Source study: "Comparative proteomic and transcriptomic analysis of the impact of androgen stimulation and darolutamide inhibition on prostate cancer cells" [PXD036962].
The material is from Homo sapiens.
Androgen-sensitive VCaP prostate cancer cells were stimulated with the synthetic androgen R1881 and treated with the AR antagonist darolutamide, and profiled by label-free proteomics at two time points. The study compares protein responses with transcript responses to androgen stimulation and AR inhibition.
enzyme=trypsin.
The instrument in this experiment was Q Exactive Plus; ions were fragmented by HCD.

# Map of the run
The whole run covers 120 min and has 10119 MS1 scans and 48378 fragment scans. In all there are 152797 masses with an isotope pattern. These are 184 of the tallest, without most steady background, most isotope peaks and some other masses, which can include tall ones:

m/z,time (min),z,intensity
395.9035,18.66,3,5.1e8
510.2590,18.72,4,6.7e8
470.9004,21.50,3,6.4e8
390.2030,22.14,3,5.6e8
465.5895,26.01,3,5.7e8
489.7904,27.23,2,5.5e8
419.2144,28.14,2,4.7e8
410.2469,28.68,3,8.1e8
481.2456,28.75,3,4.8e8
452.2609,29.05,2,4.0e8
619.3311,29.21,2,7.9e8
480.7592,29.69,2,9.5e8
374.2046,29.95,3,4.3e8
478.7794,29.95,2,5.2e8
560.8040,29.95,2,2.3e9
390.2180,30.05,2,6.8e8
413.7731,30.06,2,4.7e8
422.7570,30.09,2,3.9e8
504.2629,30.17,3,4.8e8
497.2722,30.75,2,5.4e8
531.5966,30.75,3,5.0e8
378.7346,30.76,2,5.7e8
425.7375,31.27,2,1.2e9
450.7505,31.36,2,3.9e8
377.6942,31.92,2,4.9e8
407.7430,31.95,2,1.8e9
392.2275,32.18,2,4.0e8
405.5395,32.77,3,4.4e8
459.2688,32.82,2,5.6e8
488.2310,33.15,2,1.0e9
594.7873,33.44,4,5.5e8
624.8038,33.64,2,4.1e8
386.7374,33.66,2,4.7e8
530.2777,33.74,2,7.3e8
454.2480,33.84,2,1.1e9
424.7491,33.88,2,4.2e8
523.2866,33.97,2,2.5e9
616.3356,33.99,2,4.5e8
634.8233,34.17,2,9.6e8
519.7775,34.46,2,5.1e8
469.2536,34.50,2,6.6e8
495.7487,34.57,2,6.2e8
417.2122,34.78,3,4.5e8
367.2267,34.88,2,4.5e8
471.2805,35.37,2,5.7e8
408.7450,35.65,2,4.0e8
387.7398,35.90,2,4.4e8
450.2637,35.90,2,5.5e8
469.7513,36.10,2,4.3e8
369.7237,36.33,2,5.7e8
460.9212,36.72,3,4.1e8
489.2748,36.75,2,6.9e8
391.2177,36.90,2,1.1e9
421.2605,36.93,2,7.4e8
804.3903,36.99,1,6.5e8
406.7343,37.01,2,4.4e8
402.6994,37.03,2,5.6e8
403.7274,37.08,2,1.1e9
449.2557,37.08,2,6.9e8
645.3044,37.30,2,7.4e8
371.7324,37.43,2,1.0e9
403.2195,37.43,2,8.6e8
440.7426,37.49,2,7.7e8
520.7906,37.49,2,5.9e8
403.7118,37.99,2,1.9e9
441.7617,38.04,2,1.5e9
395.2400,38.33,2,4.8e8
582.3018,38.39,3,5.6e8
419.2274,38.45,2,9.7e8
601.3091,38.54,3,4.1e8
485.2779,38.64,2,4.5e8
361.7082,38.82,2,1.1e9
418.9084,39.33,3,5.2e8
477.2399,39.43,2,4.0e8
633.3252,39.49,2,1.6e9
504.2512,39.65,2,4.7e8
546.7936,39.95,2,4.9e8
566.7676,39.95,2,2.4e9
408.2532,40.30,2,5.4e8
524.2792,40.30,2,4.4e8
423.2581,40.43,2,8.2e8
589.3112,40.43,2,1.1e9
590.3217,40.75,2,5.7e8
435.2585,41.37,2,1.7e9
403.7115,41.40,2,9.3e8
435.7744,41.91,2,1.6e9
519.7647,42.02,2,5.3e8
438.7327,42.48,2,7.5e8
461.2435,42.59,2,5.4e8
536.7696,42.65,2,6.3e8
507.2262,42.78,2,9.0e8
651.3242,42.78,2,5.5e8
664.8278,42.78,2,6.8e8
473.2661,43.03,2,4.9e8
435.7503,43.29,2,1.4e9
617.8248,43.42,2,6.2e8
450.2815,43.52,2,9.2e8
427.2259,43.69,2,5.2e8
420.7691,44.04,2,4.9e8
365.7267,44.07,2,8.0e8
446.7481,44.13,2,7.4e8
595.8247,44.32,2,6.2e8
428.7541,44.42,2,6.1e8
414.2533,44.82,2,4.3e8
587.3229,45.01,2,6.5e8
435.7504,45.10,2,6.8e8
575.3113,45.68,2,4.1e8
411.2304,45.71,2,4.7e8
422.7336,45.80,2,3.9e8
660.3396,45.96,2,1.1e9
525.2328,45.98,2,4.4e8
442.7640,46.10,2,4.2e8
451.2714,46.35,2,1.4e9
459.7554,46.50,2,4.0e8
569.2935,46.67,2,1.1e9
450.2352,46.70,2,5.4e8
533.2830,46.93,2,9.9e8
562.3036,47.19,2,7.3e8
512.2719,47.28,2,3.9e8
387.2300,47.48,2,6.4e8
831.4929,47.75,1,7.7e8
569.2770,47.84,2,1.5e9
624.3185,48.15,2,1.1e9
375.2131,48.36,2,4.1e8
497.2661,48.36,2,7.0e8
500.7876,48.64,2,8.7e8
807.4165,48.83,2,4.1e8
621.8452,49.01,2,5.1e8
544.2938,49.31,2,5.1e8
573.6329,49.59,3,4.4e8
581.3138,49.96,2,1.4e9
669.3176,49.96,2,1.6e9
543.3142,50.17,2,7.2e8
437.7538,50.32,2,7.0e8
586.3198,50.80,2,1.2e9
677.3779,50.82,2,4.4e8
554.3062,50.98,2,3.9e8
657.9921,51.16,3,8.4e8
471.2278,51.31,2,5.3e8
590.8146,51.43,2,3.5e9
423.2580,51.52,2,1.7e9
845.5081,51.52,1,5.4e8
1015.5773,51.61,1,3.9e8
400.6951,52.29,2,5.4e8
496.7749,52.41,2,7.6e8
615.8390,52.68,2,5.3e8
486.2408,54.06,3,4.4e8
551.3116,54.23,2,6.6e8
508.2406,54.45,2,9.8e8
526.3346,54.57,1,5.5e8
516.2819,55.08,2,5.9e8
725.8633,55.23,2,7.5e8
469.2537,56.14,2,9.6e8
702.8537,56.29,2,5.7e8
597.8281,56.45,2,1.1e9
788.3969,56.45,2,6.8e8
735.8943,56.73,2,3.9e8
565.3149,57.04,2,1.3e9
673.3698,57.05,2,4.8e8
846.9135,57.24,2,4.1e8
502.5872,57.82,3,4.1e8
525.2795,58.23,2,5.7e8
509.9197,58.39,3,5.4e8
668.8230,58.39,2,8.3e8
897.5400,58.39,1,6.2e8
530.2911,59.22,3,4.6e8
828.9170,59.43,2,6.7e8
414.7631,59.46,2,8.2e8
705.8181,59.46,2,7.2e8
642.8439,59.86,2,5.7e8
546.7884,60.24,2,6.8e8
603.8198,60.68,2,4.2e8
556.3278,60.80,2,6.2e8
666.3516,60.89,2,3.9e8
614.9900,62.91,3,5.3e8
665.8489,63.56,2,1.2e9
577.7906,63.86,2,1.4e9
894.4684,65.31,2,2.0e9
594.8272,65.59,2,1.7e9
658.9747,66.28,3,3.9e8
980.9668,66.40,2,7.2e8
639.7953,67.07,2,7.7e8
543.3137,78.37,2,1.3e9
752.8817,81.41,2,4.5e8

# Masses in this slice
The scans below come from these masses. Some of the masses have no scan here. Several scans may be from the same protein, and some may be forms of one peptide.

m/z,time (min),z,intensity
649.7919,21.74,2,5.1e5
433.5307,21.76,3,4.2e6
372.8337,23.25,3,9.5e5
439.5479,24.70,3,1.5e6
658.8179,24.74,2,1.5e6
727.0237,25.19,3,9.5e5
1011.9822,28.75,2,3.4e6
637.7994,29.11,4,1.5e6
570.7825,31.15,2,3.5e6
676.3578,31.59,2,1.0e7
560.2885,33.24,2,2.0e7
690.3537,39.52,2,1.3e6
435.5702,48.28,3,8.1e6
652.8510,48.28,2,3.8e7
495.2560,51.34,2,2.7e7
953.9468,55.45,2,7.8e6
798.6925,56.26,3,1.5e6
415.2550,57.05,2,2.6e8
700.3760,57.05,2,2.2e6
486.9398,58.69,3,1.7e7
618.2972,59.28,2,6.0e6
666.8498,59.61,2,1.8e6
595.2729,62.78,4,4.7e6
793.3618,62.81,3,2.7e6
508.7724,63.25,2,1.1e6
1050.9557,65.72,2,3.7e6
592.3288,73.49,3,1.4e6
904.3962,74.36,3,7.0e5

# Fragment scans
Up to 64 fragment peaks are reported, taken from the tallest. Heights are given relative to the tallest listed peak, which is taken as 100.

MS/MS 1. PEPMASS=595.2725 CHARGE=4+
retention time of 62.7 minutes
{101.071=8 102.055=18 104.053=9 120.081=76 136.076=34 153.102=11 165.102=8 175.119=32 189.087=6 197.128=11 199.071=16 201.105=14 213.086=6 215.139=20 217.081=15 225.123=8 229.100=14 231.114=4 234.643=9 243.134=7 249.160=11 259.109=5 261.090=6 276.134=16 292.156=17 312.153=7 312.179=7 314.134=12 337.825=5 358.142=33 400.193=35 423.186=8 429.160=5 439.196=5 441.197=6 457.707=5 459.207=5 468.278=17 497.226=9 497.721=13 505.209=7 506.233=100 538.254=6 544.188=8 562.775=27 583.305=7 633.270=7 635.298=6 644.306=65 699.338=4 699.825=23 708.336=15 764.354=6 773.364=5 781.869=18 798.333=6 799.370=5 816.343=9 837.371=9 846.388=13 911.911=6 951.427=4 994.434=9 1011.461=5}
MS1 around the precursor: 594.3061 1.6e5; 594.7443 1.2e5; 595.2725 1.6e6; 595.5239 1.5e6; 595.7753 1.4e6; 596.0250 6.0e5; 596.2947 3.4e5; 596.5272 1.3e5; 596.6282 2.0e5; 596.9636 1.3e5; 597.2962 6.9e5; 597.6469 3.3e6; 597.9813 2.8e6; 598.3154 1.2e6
Ion assignments: 101.07 (immonium Q) | 102.06 (a1) | 104.05 (immonium M) | 120.08 (immonium F) | 136.08 (immonium Y) | 175.12 (y1) | 189.09 (int SE-CO) | 199.07 (int SE-H2O) | 201.11 (int PM-CO) | 213.09 (int PD) | 215.14 (a2) | 217.08 (int SE) | 225.12 (b2-H2O) | 229.10 (int PM) | 234.64 (y3(2+)) | 243.13 (b2) | 261.09 (int ME) | 276.13 (int FQ) | 292.16 (y4(2+)) | 312.15 (b3-H2O) | 312.18 (y2) | 314.13 (int SEP) | 337.83 (y8(3+)) | 358.14 (int EPM) | 400.19 (y6(2+)) | 429.16 (int PDTD) | 439.20 (int FQY) | 441.20 (b4-H2O) | 457.71 (y7(2+)) | 459.21 (b4) | 468.28 (y3) | 497.23 (y8-H2O(2+)) | 497.72 (y8-NH3(2+)) | 505.21 (int PMEF) | 506.23 (y8(2+)) | 538.25 (b5-H2O) | 544.19 (int PDTDD) | 562.78 (y9(2+)) | 583.31 (y4) | 633.27 (int PMEFQ) | 635.30 (y10-H2O(2+)) | 644.31 (y10(2+)) | 699.83 (y11-NH3(2+)) | 708.34 (y11(2+)) | 781.87 (y12(2+)) | 798.33 (b7-H2O) | 816.34 (b7) | 846.39 (y13(2+)) | 911.91 (y14(2+)) | 951.43 (y15-H2O(2+)) | 994.43 (y8-NH3) | 1011.46 (y8)
Proposed sequence: ELSEPMEFQYLPDTDDRHR
Match confidence: 0.99
Other candidates: none
From: Transcription factor p65 (RELA, Q04206)

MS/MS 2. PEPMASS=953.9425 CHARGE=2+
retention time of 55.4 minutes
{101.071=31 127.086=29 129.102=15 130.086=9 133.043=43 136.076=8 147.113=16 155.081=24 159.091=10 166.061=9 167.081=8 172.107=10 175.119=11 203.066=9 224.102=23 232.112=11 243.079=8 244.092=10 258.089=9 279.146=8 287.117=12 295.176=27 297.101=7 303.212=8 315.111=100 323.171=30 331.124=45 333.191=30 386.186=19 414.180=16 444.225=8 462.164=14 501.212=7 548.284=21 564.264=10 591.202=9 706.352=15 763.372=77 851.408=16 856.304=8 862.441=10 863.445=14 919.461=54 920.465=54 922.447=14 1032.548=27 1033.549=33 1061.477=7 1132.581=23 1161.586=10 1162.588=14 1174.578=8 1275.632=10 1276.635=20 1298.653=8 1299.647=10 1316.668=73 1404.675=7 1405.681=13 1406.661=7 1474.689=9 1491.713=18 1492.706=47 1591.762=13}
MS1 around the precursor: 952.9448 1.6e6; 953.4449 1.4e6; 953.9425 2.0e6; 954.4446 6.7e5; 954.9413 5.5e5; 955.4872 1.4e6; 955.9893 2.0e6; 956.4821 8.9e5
Ion assignments: 101.07 (immonium Q) | 129.10 (y1-H2O) | 130.09 (y1-NH3) | 147.11 (y1) | 203.07 (b2) | 331.12 (b3) | 462.16 (b4) | 564.26 (y5) | 591.20 (b5) | 851.41 (y8) | 922.45 (y9) | 1132.58 (y11) | 1298.65 (y13-H2O) | 1299.65 (y13-NH3) | 1316.67 (y13)
Proposed sequence: SDQMEPSPLASSLSDTNK
Match confidence: 0.99
Other candidates: none
From: Nuclear receptor coactivator 2 (NCOA2, Q15596)

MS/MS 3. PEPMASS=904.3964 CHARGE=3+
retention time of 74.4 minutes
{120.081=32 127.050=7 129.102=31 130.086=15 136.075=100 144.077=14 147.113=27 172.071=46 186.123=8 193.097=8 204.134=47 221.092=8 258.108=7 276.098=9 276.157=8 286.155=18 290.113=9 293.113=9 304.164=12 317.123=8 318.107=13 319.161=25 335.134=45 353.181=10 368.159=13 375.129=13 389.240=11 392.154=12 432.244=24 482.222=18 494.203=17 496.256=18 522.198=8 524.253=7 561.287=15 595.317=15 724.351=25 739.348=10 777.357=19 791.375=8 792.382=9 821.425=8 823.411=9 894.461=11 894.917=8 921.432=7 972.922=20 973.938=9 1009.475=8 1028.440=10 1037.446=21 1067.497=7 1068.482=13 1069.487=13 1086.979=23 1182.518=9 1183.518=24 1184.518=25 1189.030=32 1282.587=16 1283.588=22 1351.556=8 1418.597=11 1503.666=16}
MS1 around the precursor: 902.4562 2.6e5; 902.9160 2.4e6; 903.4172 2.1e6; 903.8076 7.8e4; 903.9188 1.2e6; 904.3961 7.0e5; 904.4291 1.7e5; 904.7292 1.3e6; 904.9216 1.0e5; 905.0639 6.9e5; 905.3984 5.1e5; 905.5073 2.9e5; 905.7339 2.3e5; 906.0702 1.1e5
Ion assignments: 120.08 (immonium F) | 129.10 (y1-H2O) | 130.09 (y1-NH3) | 136.08 (immonium Y) | 144.08 (a2) | 147.11 (y1) | 172.07 (b2) | 186.12 (y2-H2O) | 193.10 (int GY-CO) | 204.13 (y2) | 221.09 (int GY) | 293.11 (int YE) | 304.16 (int GFV) | 317.12 (b3-H2O) | 318.11 (b3-NH3) | 319.16 (y3) | 335.13 (b3) | 368.16 (int YGF) | 375.13 (b4-NH3) | 392.15 (b4) | 432.24 (y4) | 522.20 (b5-NH3) | 561.29 (y5) | 724.35 (y6) | 777.36 (y14(2+)) | 823.41 (y7) | 894.46 (y8) | 972.92 (y17(2+)) | 1009.48 (y9) | 1028.44 (y18-H2O(2+)) | 1037.45 (y18(2+)) | 1086.98 (y19(2+)) | 1189.03 (y21(2+))
Proposed sequence: NGYGFVEFEDSRDADDAVYELN[+0.9840]GK
Match confidence: 0.99
Other candidates: none
From: Serine/arginine-rich splicing factor 6 (SRSF6, Q13247)

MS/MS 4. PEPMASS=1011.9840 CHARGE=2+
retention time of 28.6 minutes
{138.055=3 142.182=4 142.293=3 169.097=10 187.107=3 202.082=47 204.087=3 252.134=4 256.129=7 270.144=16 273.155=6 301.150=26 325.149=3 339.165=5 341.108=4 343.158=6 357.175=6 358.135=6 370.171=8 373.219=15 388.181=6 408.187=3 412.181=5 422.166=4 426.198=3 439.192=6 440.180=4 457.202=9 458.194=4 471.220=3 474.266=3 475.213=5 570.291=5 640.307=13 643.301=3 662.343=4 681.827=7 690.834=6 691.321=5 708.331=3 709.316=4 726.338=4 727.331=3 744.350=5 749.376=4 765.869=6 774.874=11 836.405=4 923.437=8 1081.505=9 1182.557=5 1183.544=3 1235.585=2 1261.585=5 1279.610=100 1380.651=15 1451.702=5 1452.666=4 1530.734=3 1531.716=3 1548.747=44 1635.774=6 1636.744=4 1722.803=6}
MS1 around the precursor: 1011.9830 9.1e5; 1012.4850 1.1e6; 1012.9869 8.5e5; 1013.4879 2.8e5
Ion assignments: 169.10 (int PA) | 187.11 (int VS) | 202.08 (b2) | 252.13 (int PAT-H2O) | 256.13 (int SPA) | 270.14 (int PAT) | 273.16 (a3) | 301.15 (b3) | 343.16 (int SSPA) | 357.18 (int SPAT) | 370.17 (b4-H2O) | 373.22 (y3) | 388.18 (b4) | 457.20 (b5-H2O) | 474.27 (y4) | 475.21 (b5) | 640.31 (y13(2+)) | 643.30 (b7) | 662.34 (y6) | 681.83 (y14-H2O(2+)) | 690.83 (y14(2+)) | 727.33 (b8-NH3) | 744.35 (b8) | 749.38 (y7) | 765.87 (y16-H2O(2+)) | 774.87 (y16(2+)) | 836.41 (y8) | 923.44 (y9) | 1081.51 (y11) | 1182.56 (y12) | 1261.59 (y13-H2O) | 1279.61 (y13) | 1380.65 (y14) | 1451.70 (y15) | 1530.73 (y16-H2O) | 1548.75 (y16) | 1635.77 (y17) | 1722.80 (y18)
Proposed sequence: SNVSSPATPTASSSSSTTPTR
Match confidence: 0.99
Other candidates: none
From: TP53-binding protein 1 (TP53BP1, Q12888)

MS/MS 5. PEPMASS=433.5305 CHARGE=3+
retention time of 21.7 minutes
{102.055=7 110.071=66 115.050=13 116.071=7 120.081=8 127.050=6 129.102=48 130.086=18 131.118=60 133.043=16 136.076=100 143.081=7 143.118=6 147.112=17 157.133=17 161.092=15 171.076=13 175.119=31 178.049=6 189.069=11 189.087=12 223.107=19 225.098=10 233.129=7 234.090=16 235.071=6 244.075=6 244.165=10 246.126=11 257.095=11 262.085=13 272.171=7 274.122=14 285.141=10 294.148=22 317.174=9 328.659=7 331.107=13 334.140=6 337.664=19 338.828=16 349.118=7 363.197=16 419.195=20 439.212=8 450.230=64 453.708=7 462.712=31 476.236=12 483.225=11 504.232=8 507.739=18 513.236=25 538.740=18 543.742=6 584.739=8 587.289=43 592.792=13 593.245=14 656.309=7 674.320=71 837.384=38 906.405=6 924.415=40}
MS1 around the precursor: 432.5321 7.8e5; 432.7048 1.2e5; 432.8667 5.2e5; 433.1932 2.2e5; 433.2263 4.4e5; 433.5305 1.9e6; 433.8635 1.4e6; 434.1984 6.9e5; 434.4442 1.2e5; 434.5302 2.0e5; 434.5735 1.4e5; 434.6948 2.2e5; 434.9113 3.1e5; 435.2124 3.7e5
Ion assignments: 110.07 (immonium H) | 133.04 (immonium C(cam)) | 136.08 (immonium Y) | 161.09 (int TS-CO) | 171.08 (int TS-H2O) | 175.12 (y1) | 189.09 (int TS) | 225.10 (int SH) | 234.09 (int C[+57.0215]T-CO) | 244.08 (int C[+57.0215]T-H2O) | 246.13 (a2) | 262.09 (int C[+57.0215]T) | 274.12 (b2) | 285.14 (y5-H2O(2+)) | 294.15 (y5(2+)) | 328.66 (y6-H2O(2+)) | 331.11 (int C[+57.0215]TS-H2O) | 337.66 (y6(2+)) | 349.12 (int C[+57.0215]TS) | 363.20 (y3) | 419.20 (y7(2+)) | 450.23 (y4) | 453.71 (y8-H2O(2+)) | 462.71 (y8(2+)) | 504.23 (y9-H2O(2+)) | 513.24 (y9(2+)) | 584.74 (y10-NH3(2+)) | 587.29 (y5) | 593.25 (y10(2+)) | 656.31 (y6-H2O) | 674.32 (y6) | 837.38 (y7) | 906.41 (y8-H2O) | 924.42 (y8)
Proposed sequence: LC[+57.0215]TSYSHSSTR
Match confidence: 0.99
Other candidates: none
From: Golgi SNAP receptor complex member 1 (GOSR1, O95249)

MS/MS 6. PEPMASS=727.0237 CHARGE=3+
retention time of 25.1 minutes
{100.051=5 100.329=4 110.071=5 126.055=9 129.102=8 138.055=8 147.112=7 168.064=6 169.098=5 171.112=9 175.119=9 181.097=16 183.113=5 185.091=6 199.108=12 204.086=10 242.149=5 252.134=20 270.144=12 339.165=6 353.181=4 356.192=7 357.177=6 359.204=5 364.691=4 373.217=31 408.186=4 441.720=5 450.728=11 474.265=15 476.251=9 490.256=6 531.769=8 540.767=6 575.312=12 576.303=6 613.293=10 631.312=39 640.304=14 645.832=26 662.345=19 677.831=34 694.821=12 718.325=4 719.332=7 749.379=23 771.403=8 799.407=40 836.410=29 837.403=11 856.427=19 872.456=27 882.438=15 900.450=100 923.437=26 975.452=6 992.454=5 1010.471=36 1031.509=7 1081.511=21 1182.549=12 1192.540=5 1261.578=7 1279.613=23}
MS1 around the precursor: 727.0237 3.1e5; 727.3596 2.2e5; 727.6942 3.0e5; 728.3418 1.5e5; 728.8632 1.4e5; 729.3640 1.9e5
Compared with scan 4, the neutral mass is about 156.10 Da heavier. Recurring here: scan 4's y6, y7, y8, y9, y11, y12, y13 and y13(2+). Shifted by that mass: scan 4's b5 to 631.31 (b6 here), b7 to 799.41 (b8 here), b8 to 900.45 (b9 here).
Ion assignments: 169.10 (int PA) | 171.11 (int TP-CO) | 175.12 (y1) | 181.10 (int TP-H2O) | 185.09 (int SP) | 199.11 (int TP) | 252.13 (int PAT-H2O) | 270.14 (int PAT) | 356.19 (y3-NH3) | 357.18 (int SPAT) | 364.69 (b7(2+)) | 373.22 (y3) | 441.72 (b9-H2O(2+)) | 450.73 (b9(2+)) | 474.27 (y4) | 490.26 (b10-H2O(2+)) | 540.77 (b11-H2O(2+)) | 575.31 (y5) | 576.30 (b12-H2O(2+)) | 613.29 (b6-H2O) | 631.31 (b6) | 640.30 (y13(2+)) | 662.35 (y6) | 749.38 (y7) | 771.40 (a8) | 799.41 (b8) | 836.41 (y8) | 872.46 (a9) | 882.44 (b9-H2O) | 900.45 (b9) | 923.44 (y9) | 992.45 (y10-H2O) | 1010.47 (y10) | 1081.51 (y11) | 1182.55 (y12) | 1261.58 (y13-H2O) | 1279.61 (y13)
Proposed sequence: RSNVSSPATPTASSSSSTTPTR
Match confidence: 0.99
Other candidates: none
From: TP53-binding protein 1 (TP53BP1, Q12888)

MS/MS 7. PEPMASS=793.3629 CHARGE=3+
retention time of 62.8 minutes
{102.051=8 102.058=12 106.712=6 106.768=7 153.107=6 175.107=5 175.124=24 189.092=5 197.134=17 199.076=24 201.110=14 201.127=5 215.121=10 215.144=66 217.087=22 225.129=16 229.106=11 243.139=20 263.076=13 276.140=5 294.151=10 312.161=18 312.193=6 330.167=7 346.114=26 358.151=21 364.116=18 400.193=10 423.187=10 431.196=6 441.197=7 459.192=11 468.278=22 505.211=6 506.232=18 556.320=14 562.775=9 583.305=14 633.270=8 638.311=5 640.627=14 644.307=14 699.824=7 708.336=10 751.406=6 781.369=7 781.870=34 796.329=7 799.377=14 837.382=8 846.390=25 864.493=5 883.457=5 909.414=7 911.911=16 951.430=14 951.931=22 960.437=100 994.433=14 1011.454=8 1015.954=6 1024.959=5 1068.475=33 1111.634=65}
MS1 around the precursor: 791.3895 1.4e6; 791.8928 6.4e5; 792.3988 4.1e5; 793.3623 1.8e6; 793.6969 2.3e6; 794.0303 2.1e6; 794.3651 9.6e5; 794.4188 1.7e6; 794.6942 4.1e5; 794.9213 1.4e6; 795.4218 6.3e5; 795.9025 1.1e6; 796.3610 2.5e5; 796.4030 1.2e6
The same neutral mass as scan 1, in a different charge state and at about the same time. The peaks in common include that scan's y8, y8(2+), y9(2+), y10(2+), y11(2+), y12(2+), y13(2+) and y14(2+).
Ion assignments: 330.17 (b3) | 400.19 (y6(2+)) | 441.20 (b4-H2O) | 468.28 (y3) | 505.21 (int PMEF) | 506.23 (y8(2+)) | 562.78 (y9(2+)) | 583.31 (y4) | 633.27 (int PMEFQ) | 644.31 (y10(2+)) | 699.82 (y11-NH3(2+)) | 708.34 (y11(2+)) | 781.37 (y6-H2O) | 781.87 (y12(2+)) | 796.33 (int PMEFQY) | 799.38 (y6) | 837.38 (y13-H2O(2+)) | 846.39 (y13(2+)) | 911.91 (y14(2+)) | 951.43 (y15-H2O(2+)) | 951.93 (y15-NH3(2+)) | 960.44 (y15(2+)) | 994.43 (y8-NH3) | 1011.45 (y8) | 1015.95 (y16-H2O(2+)) | 1024.96 (y16(2+)) | 1068.48 (y17(2+))
Proposed sequence: ELSEPMEFQYLPDTDDRHR
Match confidence: 0.99
Other candidates: none
From: Transcription factor p65 (RELA, Q04206)

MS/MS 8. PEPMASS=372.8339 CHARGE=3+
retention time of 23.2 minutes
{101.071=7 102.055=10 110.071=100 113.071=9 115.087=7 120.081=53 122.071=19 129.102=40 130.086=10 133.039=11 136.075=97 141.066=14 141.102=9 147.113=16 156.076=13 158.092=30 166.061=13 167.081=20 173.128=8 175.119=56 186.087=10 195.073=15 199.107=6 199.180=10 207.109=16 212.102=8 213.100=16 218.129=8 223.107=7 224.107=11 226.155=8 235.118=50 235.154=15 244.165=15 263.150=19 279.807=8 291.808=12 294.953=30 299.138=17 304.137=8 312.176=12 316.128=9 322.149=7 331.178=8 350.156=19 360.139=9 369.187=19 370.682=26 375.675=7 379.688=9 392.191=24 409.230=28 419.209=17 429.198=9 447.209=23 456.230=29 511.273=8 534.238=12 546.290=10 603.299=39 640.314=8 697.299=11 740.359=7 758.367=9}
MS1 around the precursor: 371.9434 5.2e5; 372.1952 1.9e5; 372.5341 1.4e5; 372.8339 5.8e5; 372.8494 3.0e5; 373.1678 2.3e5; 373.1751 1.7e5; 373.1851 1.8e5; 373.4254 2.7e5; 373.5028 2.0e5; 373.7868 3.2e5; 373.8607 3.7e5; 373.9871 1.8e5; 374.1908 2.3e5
Ion assignments: nothing assigned
Proposed sequence: unidentified

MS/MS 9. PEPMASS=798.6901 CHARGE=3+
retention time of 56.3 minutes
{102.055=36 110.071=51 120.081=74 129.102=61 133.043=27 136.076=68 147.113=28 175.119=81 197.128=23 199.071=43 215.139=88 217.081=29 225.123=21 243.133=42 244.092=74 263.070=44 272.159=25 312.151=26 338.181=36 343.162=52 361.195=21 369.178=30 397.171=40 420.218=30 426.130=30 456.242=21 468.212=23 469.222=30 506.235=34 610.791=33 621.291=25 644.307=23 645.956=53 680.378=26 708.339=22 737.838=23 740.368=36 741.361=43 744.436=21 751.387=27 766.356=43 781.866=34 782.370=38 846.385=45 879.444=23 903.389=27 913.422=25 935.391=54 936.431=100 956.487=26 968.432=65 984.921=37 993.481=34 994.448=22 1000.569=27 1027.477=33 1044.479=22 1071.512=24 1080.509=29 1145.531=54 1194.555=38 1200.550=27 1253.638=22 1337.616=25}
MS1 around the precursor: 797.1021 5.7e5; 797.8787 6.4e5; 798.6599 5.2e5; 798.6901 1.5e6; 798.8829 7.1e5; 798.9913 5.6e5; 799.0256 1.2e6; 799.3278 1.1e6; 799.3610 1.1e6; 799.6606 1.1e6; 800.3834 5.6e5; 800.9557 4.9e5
Compared with scan 7, the neutral mass is about 15.98 Da heavier. Shared peaks include scan 7's y8(2+), y10(2+), y11(2+), y12(2+) and y13(2+). Shifted by that mass, divided by the ion's charge: that scan's y15(2+) to 968.43.
Ion assignments: 102.06 (a1) | 110.07 (immonium H) | 120.08 (immonium F) | 136.08 (immonium Y) | 175.12 (y1) | 215.14 (a2) | 225.12 (b2-H2O) | 243.13 (b2) | 312.15 (b3-H2O) | 506.24 (y8(2+)) | 644.31 (y10(2+)) | 708.34 (y11(2+)) | 781.87 (y12(2+)) | 782.37 (y12(2+) 13C) | 846.39 (y13(2+)) | 936.43 (y15-CH4SO(2+)) | 968.43 (y15(2+)) | 994.45 (y8-NH3)
Proposed sequence: ELSEPM[+15.9949]EFQYLPDTDDRHR
Match confidence: 0.90
Other candidates: none
From: Transcription factor p65 (RELA, Q04206)

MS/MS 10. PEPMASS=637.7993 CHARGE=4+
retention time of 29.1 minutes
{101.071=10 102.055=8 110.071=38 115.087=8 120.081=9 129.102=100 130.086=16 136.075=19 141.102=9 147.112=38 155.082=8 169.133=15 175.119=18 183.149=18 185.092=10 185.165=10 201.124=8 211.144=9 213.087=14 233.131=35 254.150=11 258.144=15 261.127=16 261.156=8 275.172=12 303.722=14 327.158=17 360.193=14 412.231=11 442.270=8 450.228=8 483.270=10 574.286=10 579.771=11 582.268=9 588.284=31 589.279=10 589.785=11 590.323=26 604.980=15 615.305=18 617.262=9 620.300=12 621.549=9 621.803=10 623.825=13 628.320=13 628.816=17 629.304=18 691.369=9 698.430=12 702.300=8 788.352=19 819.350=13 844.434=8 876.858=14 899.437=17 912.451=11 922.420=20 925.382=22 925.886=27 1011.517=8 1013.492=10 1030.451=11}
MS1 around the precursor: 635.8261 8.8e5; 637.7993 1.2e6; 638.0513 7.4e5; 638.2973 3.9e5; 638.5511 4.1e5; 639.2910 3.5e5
Ion assignments: 101.07 (immonium Q) | 102.06 (immonium E) | 110.07 (immonium H) | 129.10 (y1-H2O) | 130.09 (y1-NH3) | 147.11 (y1) | 233.13 (a2) | 258.14 (y2-NH3) | 261.13 (b2) | 275.17 (y2) | 360.19 (b3) | 412.23 (y3) | 483.27 (y4) | 582.27 (y10(2+)) | 617.26 (y16(3+)) | 621.55 (precursor-CH4SO(4+)) | 621.80 (precursor-CH4SO(4+) 13C) | 628.32 (b11(2+)) | 698.43 (b6) | 702.30 (y12-H2O(2+)) | 819.35 (y14(2+)) | 876.86 (y15(2+)) | 925.38 (y16(2+)) | 925.89 (y16(2+) 13C) | 1030.45 (y18(2+))
Proposed sequence: M[+15.9949]LVKPLPDSEEEGHDNQEAHQK picked at isotope +1
Match confidence: 0.99
Other candidates: none
From: Nuclear receptor coactivator 2 (NCOA2, Q15596)

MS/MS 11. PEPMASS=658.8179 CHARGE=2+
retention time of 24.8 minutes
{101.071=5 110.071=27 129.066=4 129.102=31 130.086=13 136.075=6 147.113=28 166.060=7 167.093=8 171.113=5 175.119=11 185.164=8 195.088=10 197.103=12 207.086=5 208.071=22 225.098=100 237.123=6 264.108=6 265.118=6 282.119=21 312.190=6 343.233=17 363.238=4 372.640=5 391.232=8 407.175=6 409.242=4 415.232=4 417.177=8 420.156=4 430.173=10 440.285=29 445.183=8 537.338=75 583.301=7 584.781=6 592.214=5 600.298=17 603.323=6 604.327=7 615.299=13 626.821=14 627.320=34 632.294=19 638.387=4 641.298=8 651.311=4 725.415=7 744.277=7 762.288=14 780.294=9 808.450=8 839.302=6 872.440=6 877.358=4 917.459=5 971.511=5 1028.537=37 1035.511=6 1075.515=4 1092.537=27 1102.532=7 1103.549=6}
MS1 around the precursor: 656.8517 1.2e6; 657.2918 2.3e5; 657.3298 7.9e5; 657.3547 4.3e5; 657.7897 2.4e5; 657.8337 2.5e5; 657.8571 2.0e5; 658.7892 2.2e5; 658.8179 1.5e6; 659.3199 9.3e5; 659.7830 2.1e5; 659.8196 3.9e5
Ion assignments: 110.07 (immonium H) | 129.10 (y1-H2O) | 130.09 (y1-NH3) | 136.08 (immonium Y) | 147.11 (y1) | 167.09 (int HG-CO) | 195.09 (int HG) | 197.10 (a2) | 207.09 (b2-H2O) | 225.10 (b2) | 264.11 (b3-H2O) | 282.12 (b3) | 343.23 (y3) | 391.23 (int PPPV) | 430.17 (b8-H2O(2+)) | 440.29 (y4) | 445.18 (b4) | 537.34 (y5) | 583.30 (y11-CH4SO(2+)) | 592.21 (b5) | 615.30 (y11(2+)) | 626.82 (precursor-CH4SO(2+)) | 638.39 (y6) | 725.42 (y7) | 762.29 (b7-H2O) | 780.29 (b7) | 808.45 (y8-CH4SO) | 872.44 (y8) | 877.36 (b8) | 971.51 (y9-CH4SO) | 1028.54 (y10-CH4SO) | 1035.51 (y9) | 1075.52 (y10-NH3) | 1092.54 (y10)
Proposed sequence: SHGYM[+15.9949]STPPPVK
Match confidence: 0.99
Other candidates: none
From: Protein FAM210A (FAM210A, Q96ND0)

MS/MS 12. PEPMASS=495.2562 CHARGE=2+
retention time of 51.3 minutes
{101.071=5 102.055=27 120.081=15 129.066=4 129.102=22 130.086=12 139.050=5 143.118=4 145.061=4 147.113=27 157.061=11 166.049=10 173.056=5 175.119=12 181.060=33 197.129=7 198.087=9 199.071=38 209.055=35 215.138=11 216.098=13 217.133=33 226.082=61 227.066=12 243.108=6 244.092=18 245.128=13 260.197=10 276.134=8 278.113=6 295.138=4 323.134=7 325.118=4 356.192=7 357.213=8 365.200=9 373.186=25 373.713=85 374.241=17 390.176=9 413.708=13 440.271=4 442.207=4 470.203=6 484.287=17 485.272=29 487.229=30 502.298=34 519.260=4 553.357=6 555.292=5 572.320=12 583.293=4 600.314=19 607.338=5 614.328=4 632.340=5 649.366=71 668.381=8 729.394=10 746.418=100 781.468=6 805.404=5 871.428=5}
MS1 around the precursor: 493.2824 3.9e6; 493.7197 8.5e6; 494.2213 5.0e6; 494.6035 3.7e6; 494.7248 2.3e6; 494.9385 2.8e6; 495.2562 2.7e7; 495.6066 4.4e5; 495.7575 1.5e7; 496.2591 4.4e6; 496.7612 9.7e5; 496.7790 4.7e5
Ion assignments: 101.07 (immonium Q) | 102.06 (a1) | 120.08 (immonium F) | 129.10 (y1-H2O) | 130.09 (y1-NH3) | 147.11 (y1) | 216.10 (a2) | 217.13 (int PF-CO) | 226.08 (b2-H2O) | 227.07 (b2-NH3) | 243.11 (int QN) | 244.09 (b2) | 245.13 (int PF) | 260.20 (y2) | 276.13 (int FQ) | 323.13 (b3-H2O) | 356.19 (int QNL) | 357.21 (y3-NH3) | 365.20 (y6-NH3(2+)) | 373.19 (int PFQ) | 373.71 (y6(2+)) | 374.24 (y3) | 390.18 (int FQN) | 470.20 (b4-H2O) | 484.29 (y4-H2O) | 485.27 (y4-NH3) | 487.23 (int NPFQ) | 502.30 (y4) | 600.31 (int PFQNL) | 632.34 (y5-NH3) | 649.37 (y5) | 729.39 (y6-NH3) | 746.42 (y6)
Proposed sequence: ENPFQNLK
Match confidence: 0.99
Other candidates: none
From: TP53-binding protein 1 (TP53BP1, Q12888)
Further peaks fit a co-eluting peptide: ELLDTELDLHKR, charge 3, m/z 494.60; its peaks: 175.12 (y1) | 440.27 (y3) | 553.36 (y4) | 668.38 (y5) | 781.47 (y6)

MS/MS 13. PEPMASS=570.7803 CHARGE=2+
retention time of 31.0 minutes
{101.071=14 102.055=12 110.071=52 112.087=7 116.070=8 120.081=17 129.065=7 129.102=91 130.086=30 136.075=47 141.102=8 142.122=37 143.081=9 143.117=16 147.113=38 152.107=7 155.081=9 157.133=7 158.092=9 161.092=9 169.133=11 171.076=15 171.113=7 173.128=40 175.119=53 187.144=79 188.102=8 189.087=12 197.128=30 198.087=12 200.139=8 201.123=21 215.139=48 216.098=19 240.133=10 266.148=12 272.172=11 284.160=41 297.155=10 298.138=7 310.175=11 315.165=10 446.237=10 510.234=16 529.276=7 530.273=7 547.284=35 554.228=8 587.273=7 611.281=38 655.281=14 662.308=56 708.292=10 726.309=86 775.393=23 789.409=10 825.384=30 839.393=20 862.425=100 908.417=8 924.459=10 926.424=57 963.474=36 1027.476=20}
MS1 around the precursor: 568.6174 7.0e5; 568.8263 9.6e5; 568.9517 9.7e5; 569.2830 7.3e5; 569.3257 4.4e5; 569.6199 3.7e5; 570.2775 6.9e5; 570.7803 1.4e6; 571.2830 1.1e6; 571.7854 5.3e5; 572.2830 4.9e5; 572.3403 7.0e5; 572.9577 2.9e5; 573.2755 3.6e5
Ion assignments: 112.09 (immonium R-NH3) | 158.09 (y1-NH3) | 175.12 (y1) | 187.14 (a2) | 197.13 (b2-H2O) | 215.14 (b2) | 284.16 (b3-H2O) | 446.24 (y4-CH4SO) | 510.23 (y4) | 547.28 (y5-CH4SO) | 611.28 (y5) | 662.31 (y6-CH4SO) | 708.29 (y6-H2O) | 726.31 (y6) | 775.39 (y7-CH4SO) | 839.39 (y7) | 862.43 (y8-CH4SO) | 908.42 (y8-H2O) | 926.42 (y8) | 963.47 (y9-CH4SO) | 1027.48 (y9)
Proposed sequence: ITSLDTSTM[+15.9949]R
Match confidence: 0.99
Other candidates: none
From: Nuclear receptor coactivator 2 (NCOA2, Q15596)

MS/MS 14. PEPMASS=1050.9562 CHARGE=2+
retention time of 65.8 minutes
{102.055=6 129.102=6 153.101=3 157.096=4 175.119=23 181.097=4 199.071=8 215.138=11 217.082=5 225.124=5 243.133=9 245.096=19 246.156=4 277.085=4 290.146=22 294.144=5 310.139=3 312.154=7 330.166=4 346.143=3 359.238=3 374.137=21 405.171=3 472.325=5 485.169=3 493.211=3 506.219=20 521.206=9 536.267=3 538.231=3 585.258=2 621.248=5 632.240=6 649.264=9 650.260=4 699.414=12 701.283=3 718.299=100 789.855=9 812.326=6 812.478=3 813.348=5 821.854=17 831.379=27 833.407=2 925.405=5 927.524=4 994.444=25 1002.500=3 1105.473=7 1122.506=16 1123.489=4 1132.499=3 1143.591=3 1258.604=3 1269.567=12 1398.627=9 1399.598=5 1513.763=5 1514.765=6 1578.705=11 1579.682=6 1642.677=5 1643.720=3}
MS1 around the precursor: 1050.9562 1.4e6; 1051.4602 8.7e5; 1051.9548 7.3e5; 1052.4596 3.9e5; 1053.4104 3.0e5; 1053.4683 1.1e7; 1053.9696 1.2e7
Relative to scan 9, the neutral mass is about 293.15 Da lighter. Recurring here: that scan's b2 and y1. Shifted by that mass, divided by the ion's charge: that scan's y15(2+) to 821.85 (y13(2+) here).
Ion assignments: 102.06 (a1) | 175.12 (y1) | 199.07 (int SE-H2O) | 215.14 (a2) | 217.08 (int SE) | 225.12 (b2-H2O) | 243.13 (b2) | 245.10 (int PM[+15.9949]) | 277.09 (int M[+15.9949]E) | 290.15 (y2) | 312.15 (b3-H2O) | 330.17 (b3) | 374.14 (int EPM[+15.9949]) | 405.17 (y3) | 506.22 (y4) | 521.21 (int PM[+15.9949]EF) | 621.25 (y5) | 649.26 (int PM[+15.9949]EFQ) | 718.30 (y6) | 789.86 (y13-CH4SO(2+)) | 812.33 (int PM[+15.9949]EFQY) | 813.35 (y13-NH3(2+)) | 821.85 (y13(2+)) | 831.38 (y7) | 994.44 (y8) | 1105.47 (y9-NH3) | 1122.51 (y9) | 1269.57 (y10) | 1398.63 (y11) | 1578.71 (y13-CH4SO)
Proposed sequence: ELSEPM[+15.9949]EFQYLPDTDDR
Match confidence: 0.99
Other candidates: none
From: Transcription factor p65 (RELA, Q04206)

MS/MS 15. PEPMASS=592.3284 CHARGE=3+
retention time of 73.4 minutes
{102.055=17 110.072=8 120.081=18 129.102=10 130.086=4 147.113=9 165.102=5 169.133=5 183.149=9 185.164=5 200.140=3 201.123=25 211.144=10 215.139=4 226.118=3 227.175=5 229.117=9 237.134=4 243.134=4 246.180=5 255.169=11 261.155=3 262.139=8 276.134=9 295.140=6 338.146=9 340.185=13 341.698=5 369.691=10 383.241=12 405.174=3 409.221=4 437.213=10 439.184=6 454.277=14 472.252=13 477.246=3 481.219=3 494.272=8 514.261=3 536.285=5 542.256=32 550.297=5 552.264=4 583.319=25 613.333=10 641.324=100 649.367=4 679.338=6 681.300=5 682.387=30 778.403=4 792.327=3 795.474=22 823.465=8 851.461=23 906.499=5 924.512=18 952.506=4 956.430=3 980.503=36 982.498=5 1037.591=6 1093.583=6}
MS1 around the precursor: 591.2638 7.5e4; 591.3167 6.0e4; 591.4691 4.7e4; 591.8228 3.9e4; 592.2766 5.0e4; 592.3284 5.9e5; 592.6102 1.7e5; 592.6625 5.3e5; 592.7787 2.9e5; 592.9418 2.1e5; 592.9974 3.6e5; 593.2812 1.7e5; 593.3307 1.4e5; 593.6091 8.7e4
Ion assignments: 102.06 (immonium E) | 110.07 (immonium H) | 129.10 (y1-H2O) | 130.09 (y1-NH3) | 147.11 (y1) | 183.15 (int PL-CO) | 201.12 (int EV-CO) | 211.14 (int PL) | 215.14 (int LE-CO) | 229.12 (int EV) | 237.13 (int HV) | 243.13 (int LE) | 246.18 (y2) | 338.15 (int EAH) | 340.19 (int PLE) | 341.70 (y6(2+)) | 369.69 (b6(2+)) | 383.24 (y3) | 437.21 (int VEAH) | 454.28 (y4) | 514.26 (a4) | 542.26 (b4) | 583.32 (y5) | 613.33 (a5) | 641.32 (b5) | 682.39 (y6) | 795.47 (y7) | 823.47 (a7) | 851.46 (b7) | 906.50 (y8-H2O) | 924.51 (y8) | 952.51 (a8) | 980.50 (b8) | 1037.59 (y9) | 1093.58 (b9)
Proposed sequence: [+27.9949]-VREEVPLELVEAHVK
Match confidence: 0.80
Other candidates: none
From: SWI/SNF complex subunit SMARCC1 (SMARCC1, Q92922), if the peptide is right

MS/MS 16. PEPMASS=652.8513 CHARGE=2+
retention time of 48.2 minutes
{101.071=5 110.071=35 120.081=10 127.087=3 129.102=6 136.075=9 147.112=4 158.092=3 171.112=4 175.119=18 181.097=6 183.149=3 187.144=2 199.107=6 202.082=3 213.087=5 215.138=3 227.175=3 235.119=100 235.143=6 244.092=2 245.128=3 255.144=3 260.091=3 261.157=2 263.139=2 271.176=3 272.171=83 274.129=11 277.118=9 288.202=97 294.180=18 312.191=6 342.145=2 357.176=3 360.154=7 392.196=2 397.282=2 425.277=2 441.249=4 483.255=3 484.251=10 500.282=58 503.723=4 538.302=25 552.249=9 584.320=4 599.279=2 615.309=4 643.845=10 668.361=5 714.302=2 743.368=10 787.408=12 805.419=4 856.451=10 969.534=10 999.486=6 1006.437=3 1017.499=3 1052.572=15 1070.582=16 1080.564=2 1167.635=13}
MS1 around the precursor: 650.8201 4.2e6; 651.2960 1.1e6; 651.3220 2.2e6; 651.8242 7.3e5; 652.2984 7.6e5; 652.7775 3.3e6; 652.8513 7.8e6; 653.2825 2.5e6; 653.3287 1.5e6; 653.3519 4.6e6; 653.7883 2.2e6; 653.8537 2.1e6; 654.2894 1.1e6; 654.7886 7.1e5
Ion assignments: 101.07 (immonium Q) | 110.07 (immonium H) | 158.09 (y1-NH3) | 171.11 (int PT-CO) | 175.12 (y1) | 181.10 (int PT-H2O) | 187.14 (int TL-CO) | 199.11 (int PT) | 213.09 (int DP) | 215.14 (int TL) | 227.18 (int LL) | 235.12 (b2) | 244.09 (int QD) | 271.18 (y2-NH3) | 288.20 (y2) | 294.18 (int PTL-H2O) | 312.19 (int PTL) | 357.18 (int LQD) | 425.28 (int PTLL) | 483.26 (y4-NH3) | 500.28 (y4) | 584.32 (y10(2+)) | 615.31 (y5) | 643.85 (precursor-H2O(2+)) | 668.36 (int PTLLQD) | 743.37 (y6) | 787.41 (b7-H2O) | 805.42 (b7) | 856.45 (y7) | 969.53 (y8) | 999.49 (b9-H2O) | 1017.50 (b9) | 1052.57 (y9-H2O) | 1070.58 (y9) | 1167.64 (y10)
Proposed sequence: HPTLLQDPDLR
Match confidence: 0.99
Other candidates: none
From: Sorting nexin-2 (SNX2, O60749)

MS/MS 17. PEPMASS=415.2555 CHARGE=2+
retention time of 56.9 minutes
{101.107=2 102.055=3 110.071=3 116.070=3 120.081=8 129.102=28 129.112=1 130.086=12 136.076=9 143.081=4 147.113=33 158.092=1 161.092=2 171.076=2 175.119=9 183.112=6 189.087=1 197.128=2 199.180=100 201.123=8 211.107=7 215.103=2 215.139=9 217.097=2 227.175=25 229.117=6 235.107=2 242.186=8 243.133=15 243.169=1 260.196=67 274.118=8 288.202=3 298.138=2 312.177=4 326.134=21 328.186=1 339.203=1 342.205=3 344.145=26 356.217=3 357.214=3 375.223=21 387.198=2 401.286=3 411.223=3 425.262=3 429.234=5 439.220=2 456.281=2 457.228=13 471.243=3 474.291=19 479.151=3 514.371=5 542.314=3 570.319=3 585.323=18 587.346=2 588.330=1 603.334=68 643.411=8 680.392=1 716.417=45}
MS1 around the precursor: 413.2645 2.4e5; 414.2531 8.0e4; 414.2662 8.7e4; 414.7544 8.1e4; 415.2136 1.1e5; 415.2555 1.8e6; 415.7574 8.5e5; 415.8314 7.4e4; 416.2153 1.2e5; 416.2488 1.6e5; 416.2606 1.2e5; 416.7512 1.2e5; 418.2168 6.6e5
Ion assignments: 101.11 (immonium K) | 102.06 (immonium E) | 129.10 (y1-H2O) | 130.09 (y1-NH3) | 147.11 (y1) | 199.18 (a2) | 201.12 (int EV-CO) | 211.11 (int EV-H2O) | 215.10 (int VD) | 215.14 (int LE-CO) | 227.18 (b2) | 229.12 (int EV) | 242.19 (y2-H2O) | 243.13 (int LE) | 243.17 (y2-NH3) | 260.20 (y2) | 326.13 (int EVD-H2O) | 328.19 (int VDL) | 344.15 (int EVD) | 356.22 (b3) | 357.21 (y3-H2O) | 375.22 (y3) | 456.28 (y4-H2O) | 457.23 (int LEVD) | 474.29 (y4) | 585.32 (y5-H2O) | 603.33 (y5) | 716.42 (y6)
Proposed sequence: LLEVDLK
Match confidence: 0.60
Other candidates: ILEVDLK [0.40]
From: Serine/arginine-rich splicing factor 6 (SRSF6, Q13247) (or a close relative)

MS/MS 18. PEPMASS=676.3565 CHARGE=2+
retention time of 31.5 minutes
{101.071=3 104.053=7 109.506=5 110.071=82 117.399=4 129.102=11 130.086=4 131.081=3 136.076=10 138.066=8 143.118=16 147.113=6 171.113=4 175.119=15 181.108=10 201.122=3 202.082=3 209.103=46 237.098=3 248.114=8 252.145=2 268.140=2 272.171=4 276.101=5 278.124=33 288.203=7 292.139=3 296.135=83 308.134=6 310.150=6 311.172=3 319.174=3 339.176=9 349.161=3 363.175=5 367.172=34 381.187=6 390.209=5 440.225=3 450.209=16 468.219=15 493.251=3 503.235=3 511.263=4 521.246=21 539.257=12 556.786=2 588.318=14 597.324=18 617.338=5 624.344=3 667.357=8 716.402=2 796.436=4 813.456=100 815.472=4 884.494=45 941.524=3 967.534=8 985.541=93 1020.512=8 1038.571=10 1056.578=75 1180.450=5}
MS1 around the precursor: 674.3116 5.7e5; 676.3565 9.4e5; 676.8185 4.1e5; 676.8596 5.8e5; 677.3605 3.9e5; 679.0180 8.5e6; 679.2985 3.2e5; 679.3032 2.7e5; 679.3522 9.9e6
Ion assignments: 110.07 (immonium H) | 131.08 (a2) | 175.12 (y1) | 181.11 (int AH-CO) | 209.10 (int AH) | 268.14 (a3) | 278.12 (b3-H2O) | 292.14 (int HAT-H2O) | 296.14 (b3) | 310.15 (int HAT) | 311.17 (int PVN) | 319.17 (y3) | 339.18 (a4) | 349.16 (b4-H2O) | 367.17 (b4) | 381.19 (int AHAT) | 390.21 (y4) | 440.23 (a5) | 450.21 (b5-H2O) | 468.22 (b5) | 511.26 (a6) | 521.25 (b6-H2O) | 539.26 (b6) | 588.32 (y12-H2O(2+)) | 597.32 (y12(2+)) | 617.34 (y6) | 667.36 (precursor-H2O(2+)) | 716.40 (y7) | 796.44 (y8-NH3) | 813.46 (y8) | 884.49 (y9) | 967.53 (y10-H2O) | 985.54 (y10) | 1038.57 (y11-H2O) | 1056.58 (y11)
Proposed sequence: SAHATAPVNIAGSR
Match confidence: 0.99
Other candidates: none
From: Serine/arginine repetitive matrix protein 2 (SRRM2, Q9UQ35)

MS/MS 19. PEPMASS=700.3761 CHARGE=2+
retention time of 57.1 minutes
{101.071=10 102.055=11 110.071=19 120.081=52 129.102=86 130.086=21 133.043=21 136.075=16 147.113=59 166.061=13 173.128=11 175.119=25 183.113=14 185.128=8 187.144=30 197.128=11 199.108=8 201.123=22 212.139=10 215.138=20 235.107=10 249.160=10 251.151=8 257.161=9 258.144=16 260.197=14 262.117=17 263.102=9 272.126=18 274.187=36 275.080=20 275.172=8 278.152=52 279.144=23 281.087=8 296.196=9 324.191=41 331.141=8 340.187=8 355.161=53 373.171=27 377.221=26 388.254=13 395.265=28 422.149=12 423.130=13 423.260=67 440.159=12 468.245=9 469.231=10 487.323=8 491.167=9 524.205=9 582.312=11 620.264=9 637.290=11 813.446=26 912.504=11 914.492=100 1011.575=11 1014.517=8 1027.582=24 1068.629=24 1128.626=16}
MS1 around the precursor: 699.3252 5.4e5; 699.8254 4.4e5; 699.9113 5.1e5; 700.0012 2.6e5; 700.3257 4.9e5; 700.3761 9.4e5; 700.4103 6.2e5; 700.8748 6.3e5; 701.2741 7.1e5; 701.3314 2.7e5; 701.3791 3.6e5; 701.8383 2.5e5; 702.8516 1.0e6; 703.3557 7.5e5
Ion assignments: 129.10 (y1-H2O) | 130.09 (y1-NH3) | 147.11 (y1) | 260.20 (y2) | 272.13 (b3) | 355.16 (b4-H2O) | 373.17 (b4) | 468.25 (b5-H2O) | 813.45 (y8) | 914.49 (y9) | 1027.58 (y10) | 1128.63 (y11)
Proposed sequence: GDVTITND[-18.0106]GATILK
Match confidence: 0.25
Other candidates: GDVTITNDGAT[-18.0106]ILK [0.10]
From: T-complex protein 1 subunit alpha (TCP1, P17987) (or a close relative), if the peptide is right

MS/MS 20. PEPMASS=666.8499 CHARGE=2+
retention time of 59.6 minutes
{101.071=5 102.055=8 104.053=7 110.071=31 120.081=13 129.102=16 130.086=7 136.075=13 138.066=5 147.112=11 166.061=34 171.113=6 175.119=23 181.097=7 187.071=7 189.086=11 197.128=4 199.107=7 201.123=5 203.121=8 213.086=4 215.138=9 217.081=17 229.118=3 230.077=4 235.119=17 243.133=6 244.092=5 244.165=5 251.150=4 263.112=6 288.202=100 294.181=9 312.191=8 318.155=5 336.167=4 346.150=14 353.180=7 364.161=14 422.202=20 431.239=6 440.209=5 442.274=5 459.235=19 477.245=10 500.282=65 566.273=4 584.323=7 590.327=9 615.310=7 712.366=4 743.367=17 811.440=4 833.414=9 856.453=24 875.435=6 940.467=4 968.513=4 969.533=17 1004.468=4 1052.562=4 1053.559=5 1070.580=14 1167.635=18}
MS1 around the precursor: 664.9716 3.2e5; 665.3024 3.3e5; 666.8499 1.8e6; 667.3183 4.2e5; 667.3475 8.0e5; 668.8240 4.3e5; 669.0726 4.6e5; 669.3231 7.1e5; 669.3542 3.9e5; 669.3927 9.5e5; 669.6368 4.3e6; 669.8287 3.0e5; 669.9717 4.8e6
Relative to scan 16, the neutral mass is about 28.00 Da heavier. Recurring here: scan 16's y4, y5, y6, y7, y8, y9, y10 and y10(2+). Moved by the same mass: that scan's b2 to 263.11, b7 to 833.41.
Ion assignments: 101.07 (immonium Q) | 110.07 (immonium H) | 138.07 (a1) | 166.06 (b1) | 171.11 (int PT-CO) | 175.12 (y1) | 181.10 (int PT-H2O) | 197.13 (int TL-H2O) | 199.11 (int PT) | 201.12 (int DL-CO) | 213.09 (int DP) | 215.14 (int TL) | 229.12 (int DL) | 235.12 (a2) | 244.09 (int QD) | 263.11 (b2) | 288.20 (y2) | 294.18 (int PTL-H2O) | 312.19 (int PTL) | 336.17 (a3) | 346.15 (b3-H2O) | 364.16 (b3) | 459.24 (b4-H2O) | 477.25 (b4) | 500.28 (y4) | 584.32 (y10(2+)) | 590.33 (b5) | 615.31 (y5) | 743.37 (y6) | 833.41 (b7) | 856.45 (y7) | 969.53 (y8) | 1052.56 (y9-H2O) | 1053.56 (y9-NH3) | 1070.58 (y9) | 1167.64 (y10)
Proposed sequence: [+27.9949]-HPTLLQDPDLR
Match confidence: 0.85
Other candidates: none
From: Sorting nexin-2 (SNX2, O60749)

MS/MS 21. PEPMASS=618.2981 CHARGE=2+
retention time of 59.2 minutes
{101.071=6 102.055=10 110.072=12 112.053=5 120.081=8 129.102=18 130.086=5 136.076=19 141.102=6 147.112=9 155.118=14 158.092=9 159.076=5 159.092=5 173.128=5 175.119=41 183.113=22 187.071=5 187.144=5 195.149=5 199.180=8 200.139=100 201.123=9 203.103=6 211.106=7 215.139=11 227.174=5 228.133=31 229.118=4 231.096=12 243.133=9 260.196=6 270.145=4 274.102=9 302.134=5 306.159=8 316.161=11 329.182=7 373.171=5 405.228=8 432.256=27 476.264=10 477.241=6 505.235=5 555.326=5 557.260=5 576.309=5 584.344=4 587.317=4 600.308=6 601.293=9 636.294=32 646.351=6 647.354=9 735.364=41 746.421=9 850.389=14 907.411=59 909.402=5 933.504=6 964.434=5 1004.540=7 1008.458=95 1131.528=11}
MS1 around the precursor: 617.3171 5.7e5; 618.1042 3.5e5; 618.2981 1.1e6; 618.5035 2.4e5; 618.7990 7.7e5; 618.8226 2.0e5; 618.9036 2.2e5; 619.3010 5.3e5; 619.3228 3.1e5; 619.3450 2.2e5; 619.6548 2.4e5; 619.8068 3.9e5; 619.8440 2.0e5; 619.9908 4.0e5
Ion assignments: 158.09 (y1-NH3) | 159.08 (int TG) | 175.12 (y1) | 187.14 (int LT-CO) | 200.14 (a2) | 211.11 (b2-NH3) | 215.14 (int LT) | 228.13 (b2) | 274.10 (int TGD) | 306.16 (y2) | 329.18 (b3) | 373.17 (int TGDV) | 405.23 (y3) | 476.26 (y4) | 636.29 (y5) | 735.36 (y6) | 850.39 (y7) | 907.41 (y8) | 1008.46 (y9)
Proposed sequence: NLTGDVC[+57.0215]AVMR
Match confidence: 0.99
Other candidates: none
From: SWI/SNF complex subunit SMARCC1 (SMARCC1, Q92922)

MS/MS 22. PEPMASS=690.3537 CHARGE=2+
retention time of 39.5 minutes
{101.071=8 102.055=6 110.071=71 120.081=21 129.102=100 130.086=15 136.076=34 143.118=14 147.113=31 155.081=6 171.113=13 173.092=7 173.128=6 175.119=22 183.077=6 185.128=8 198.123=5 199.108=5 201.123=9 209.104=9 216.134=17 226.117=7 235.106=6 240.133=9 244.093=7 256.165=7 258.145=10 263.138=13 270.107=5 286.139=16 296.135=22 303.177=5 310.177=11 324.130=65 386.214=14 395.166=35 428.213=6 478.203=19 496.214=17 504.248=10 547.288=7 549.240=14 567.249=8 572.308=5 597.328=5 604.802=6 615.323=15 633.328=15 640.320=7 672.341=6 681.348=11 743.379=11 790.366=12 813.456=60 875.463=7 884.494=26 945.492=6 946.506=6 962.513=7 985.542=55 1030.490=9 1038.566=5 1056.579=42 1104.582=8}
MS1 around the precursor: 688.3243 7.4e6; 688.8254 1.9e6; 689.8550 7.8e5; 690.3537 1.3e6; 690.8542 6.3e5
Ion assignments: 110.07 (immonium H) | 155.08 (int AT-H2O) | 173.09 (int AT) | 175.12 (y1) | 185.13 (int IA) | 209.10 (int AH) | 296.14 (a3) | 324.13 (b3) | 395.17 (b4) | 478.20 (b5-H2O) | 496.21 (b5) | 549.24 (b6-H2O) | 567.25 (b6) | 597.33 (y12(2+)) | 681.35 (precursor-H2O(2+)) | 813.46 (y8) | 884.49 (y9) | 985.54 (y10) | 1038.57 (y11-H2O) | 1056.58 (y11)
Proposed sequence: [+27.9949]-SAHATAPVNIAGSR
Match confidence: 0.35
Other candidates: none
From: Serine/arginine repetitive matrix protein 2 (SRRM2, Q9UQ35), if the peptide is right

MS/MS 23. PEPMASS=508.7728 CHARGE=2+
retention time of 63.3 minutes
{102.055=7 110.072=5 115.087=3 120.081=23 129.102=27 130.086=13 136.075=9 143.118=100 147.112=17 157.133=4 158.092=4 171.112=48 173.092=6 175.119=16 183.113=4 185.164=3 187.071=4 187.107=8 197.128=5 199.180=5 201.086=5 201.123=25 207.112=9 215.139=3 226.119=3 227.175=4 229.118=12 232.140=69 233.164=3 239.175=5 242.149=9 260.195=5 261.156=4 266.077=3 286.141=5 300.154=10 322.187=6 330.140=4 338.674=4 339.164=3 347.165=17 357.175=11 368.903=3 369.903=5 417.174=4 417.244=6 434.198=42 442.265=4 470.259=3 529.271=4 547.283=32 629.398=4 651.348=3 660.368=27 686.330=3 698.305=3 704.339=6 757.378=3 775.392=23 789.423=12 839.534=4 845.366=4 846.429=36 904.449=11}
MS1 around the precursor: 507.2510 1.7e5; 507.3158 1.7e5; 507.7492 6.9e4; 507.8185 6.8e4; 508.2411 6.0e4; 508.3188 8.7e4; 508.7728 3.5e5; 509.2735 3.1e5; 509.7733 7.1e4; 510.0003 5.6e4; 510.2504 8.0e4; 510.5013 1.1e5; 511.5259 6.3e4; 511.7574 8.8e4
Ion assignments: 143.12 (a2) | 158.09 (y1-NH3) | 171.11 (b2) | 175.12 (y1) | 183.11 (int LS-H2O) | 187.07 (int AD) | 199.18 (int LL-CO) | 201.12 (int LS) | 227.18 (int LL) | 229.12 (int DL) | 232.14 (y2) | 242.15 (b3) | 300.15 (int IAD) | 330.14 (y3-NH3) | 339.16 (b4-H2O) | 347.17 (y3) | 357.18 (b4) | 417.17 (y4-NH3) | 434.20 (y4) | 442.27 (a5) | 470.26 (b5) | 529.27 (y5-H2O) | 547.28 (y5) | 660.37 (y6) | 757.38 (y7-H2O) | 775.39 (y7) | 846.43 (y8)
Proposed sequence: GIADLLSN[+0.9840]GR
Match confidence: 0.99
Other candidates: none
From: DNA topoisomerase 3-alpha (TOP3A, Q13472)

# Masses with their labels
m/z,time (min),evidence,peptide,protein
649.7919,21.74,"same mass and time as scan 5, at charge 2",LC[+57.0215]TSYSHSSTR,GOSR1
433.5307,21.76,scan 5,LC[+57.0215]TSYSHSSTR,GOSR1
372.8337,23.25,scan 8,unknown,-
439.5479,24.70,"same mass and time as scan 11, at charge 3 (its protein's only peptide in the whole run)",SHGYM[+15.9949]STPPPVK,FAM210A (rests on one peptide)
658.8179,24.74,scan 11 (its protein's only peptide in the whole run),SHGYM[+15.9949]STPPPVK,FAM210A (rests on one peptide)
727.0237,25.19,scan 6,RSNVSSPATPTASSSSSTTPTR,TP53BP1
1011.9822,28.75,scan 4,SNVSSPATPTASSSSSTTPTR,TP53BP1
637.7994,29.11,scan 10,M[+15.9949]LVKPLPDSEEEGHDNQEAHQK picked at isotope +1,NCOA2
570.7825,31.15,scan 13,ITSLDTSTM[+15.9949]R,NCOA2
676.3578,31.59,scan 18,SAHATAPVNIAGSR,SRRM2
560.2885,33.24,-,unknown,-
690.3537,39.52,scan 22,[+27.9949]-SAHATAPVNIAGSR (only a guess),"SRRM2, if the peptide is right"
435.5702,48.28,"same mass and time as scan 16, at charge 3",HPTLLQDPDLR,SNX2
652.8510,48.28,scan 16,HPTLLQDPDLR,SNX2
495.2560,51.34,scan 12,ENPFQNLK,TP53BP1
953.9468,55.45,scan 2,SDQMEPSPLASSLSDTNK,NCOA2
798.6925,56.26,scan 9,ELSEPM[+15.9949]EFQYLPDTDDRHR,RELA
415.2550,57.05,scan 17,LLEVDLK (I or L uncertain),SRSF6 (or a close relative)
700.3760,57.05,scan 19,GDVTITND[-18.0106]GATILK (only a guess),"TCP1 (or a close relative), if the peptide is right"
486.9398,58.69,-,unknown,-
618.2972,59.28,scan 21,NLTGDVC[+57.0215]AVMR,SMARCC1
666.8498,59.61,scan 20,[+27.9949]-HPTLLQDPDLR,SNX2
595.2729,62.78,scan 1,ELSEPMEFQYLPDTDDRHR,RELA
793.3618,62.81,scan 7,ELSEPMEFQYLPDTDDRHR,RELA
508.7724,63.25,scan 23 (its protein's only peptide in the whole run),GIADLLSN[+0.9840]GR,TOP3A (rests on one peptide)
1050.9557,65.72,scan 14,ELSEPM[+15.9949]EFQYLPDTDDR,RELA
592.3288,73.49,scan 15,[+27.9949]-VREEVPLELVEAHVK (uncertain),"SMARCC1, if the peptide is right"
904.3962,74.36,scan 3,NGYGFVEFEDSRDADDAVYELN[+0.9840]GK,SRSF6

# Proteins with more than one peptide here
- Scans 1, 7, 9 and 14: 2 peptides of Transcription factor p65 (RELA, Q04206). These scans cover residues 279-297 of its 551 residues.
- Scans 2, 10 and 13: 3 peptides of Nuclear receptor coactivator 2 (NCOA2, Q15596). These scans cover residues 202-223, 280-289 and 649-666 of its 1464 residues.
- Scans 3 and 17: 2 peptides of Serine/arginine-rich splicing factor 6 (SRSF6, Q13247). These scans cover residues 28-58 of its 344 residues. 1 of the peptides could also come from a close relative.
- Scans 4, 6 and 12: 3 peptides of TP53-binding protein 1 (TP53BP1, Q12888). These scans cover residues 1630-1651 and 1866-1873 of its 1972 residues.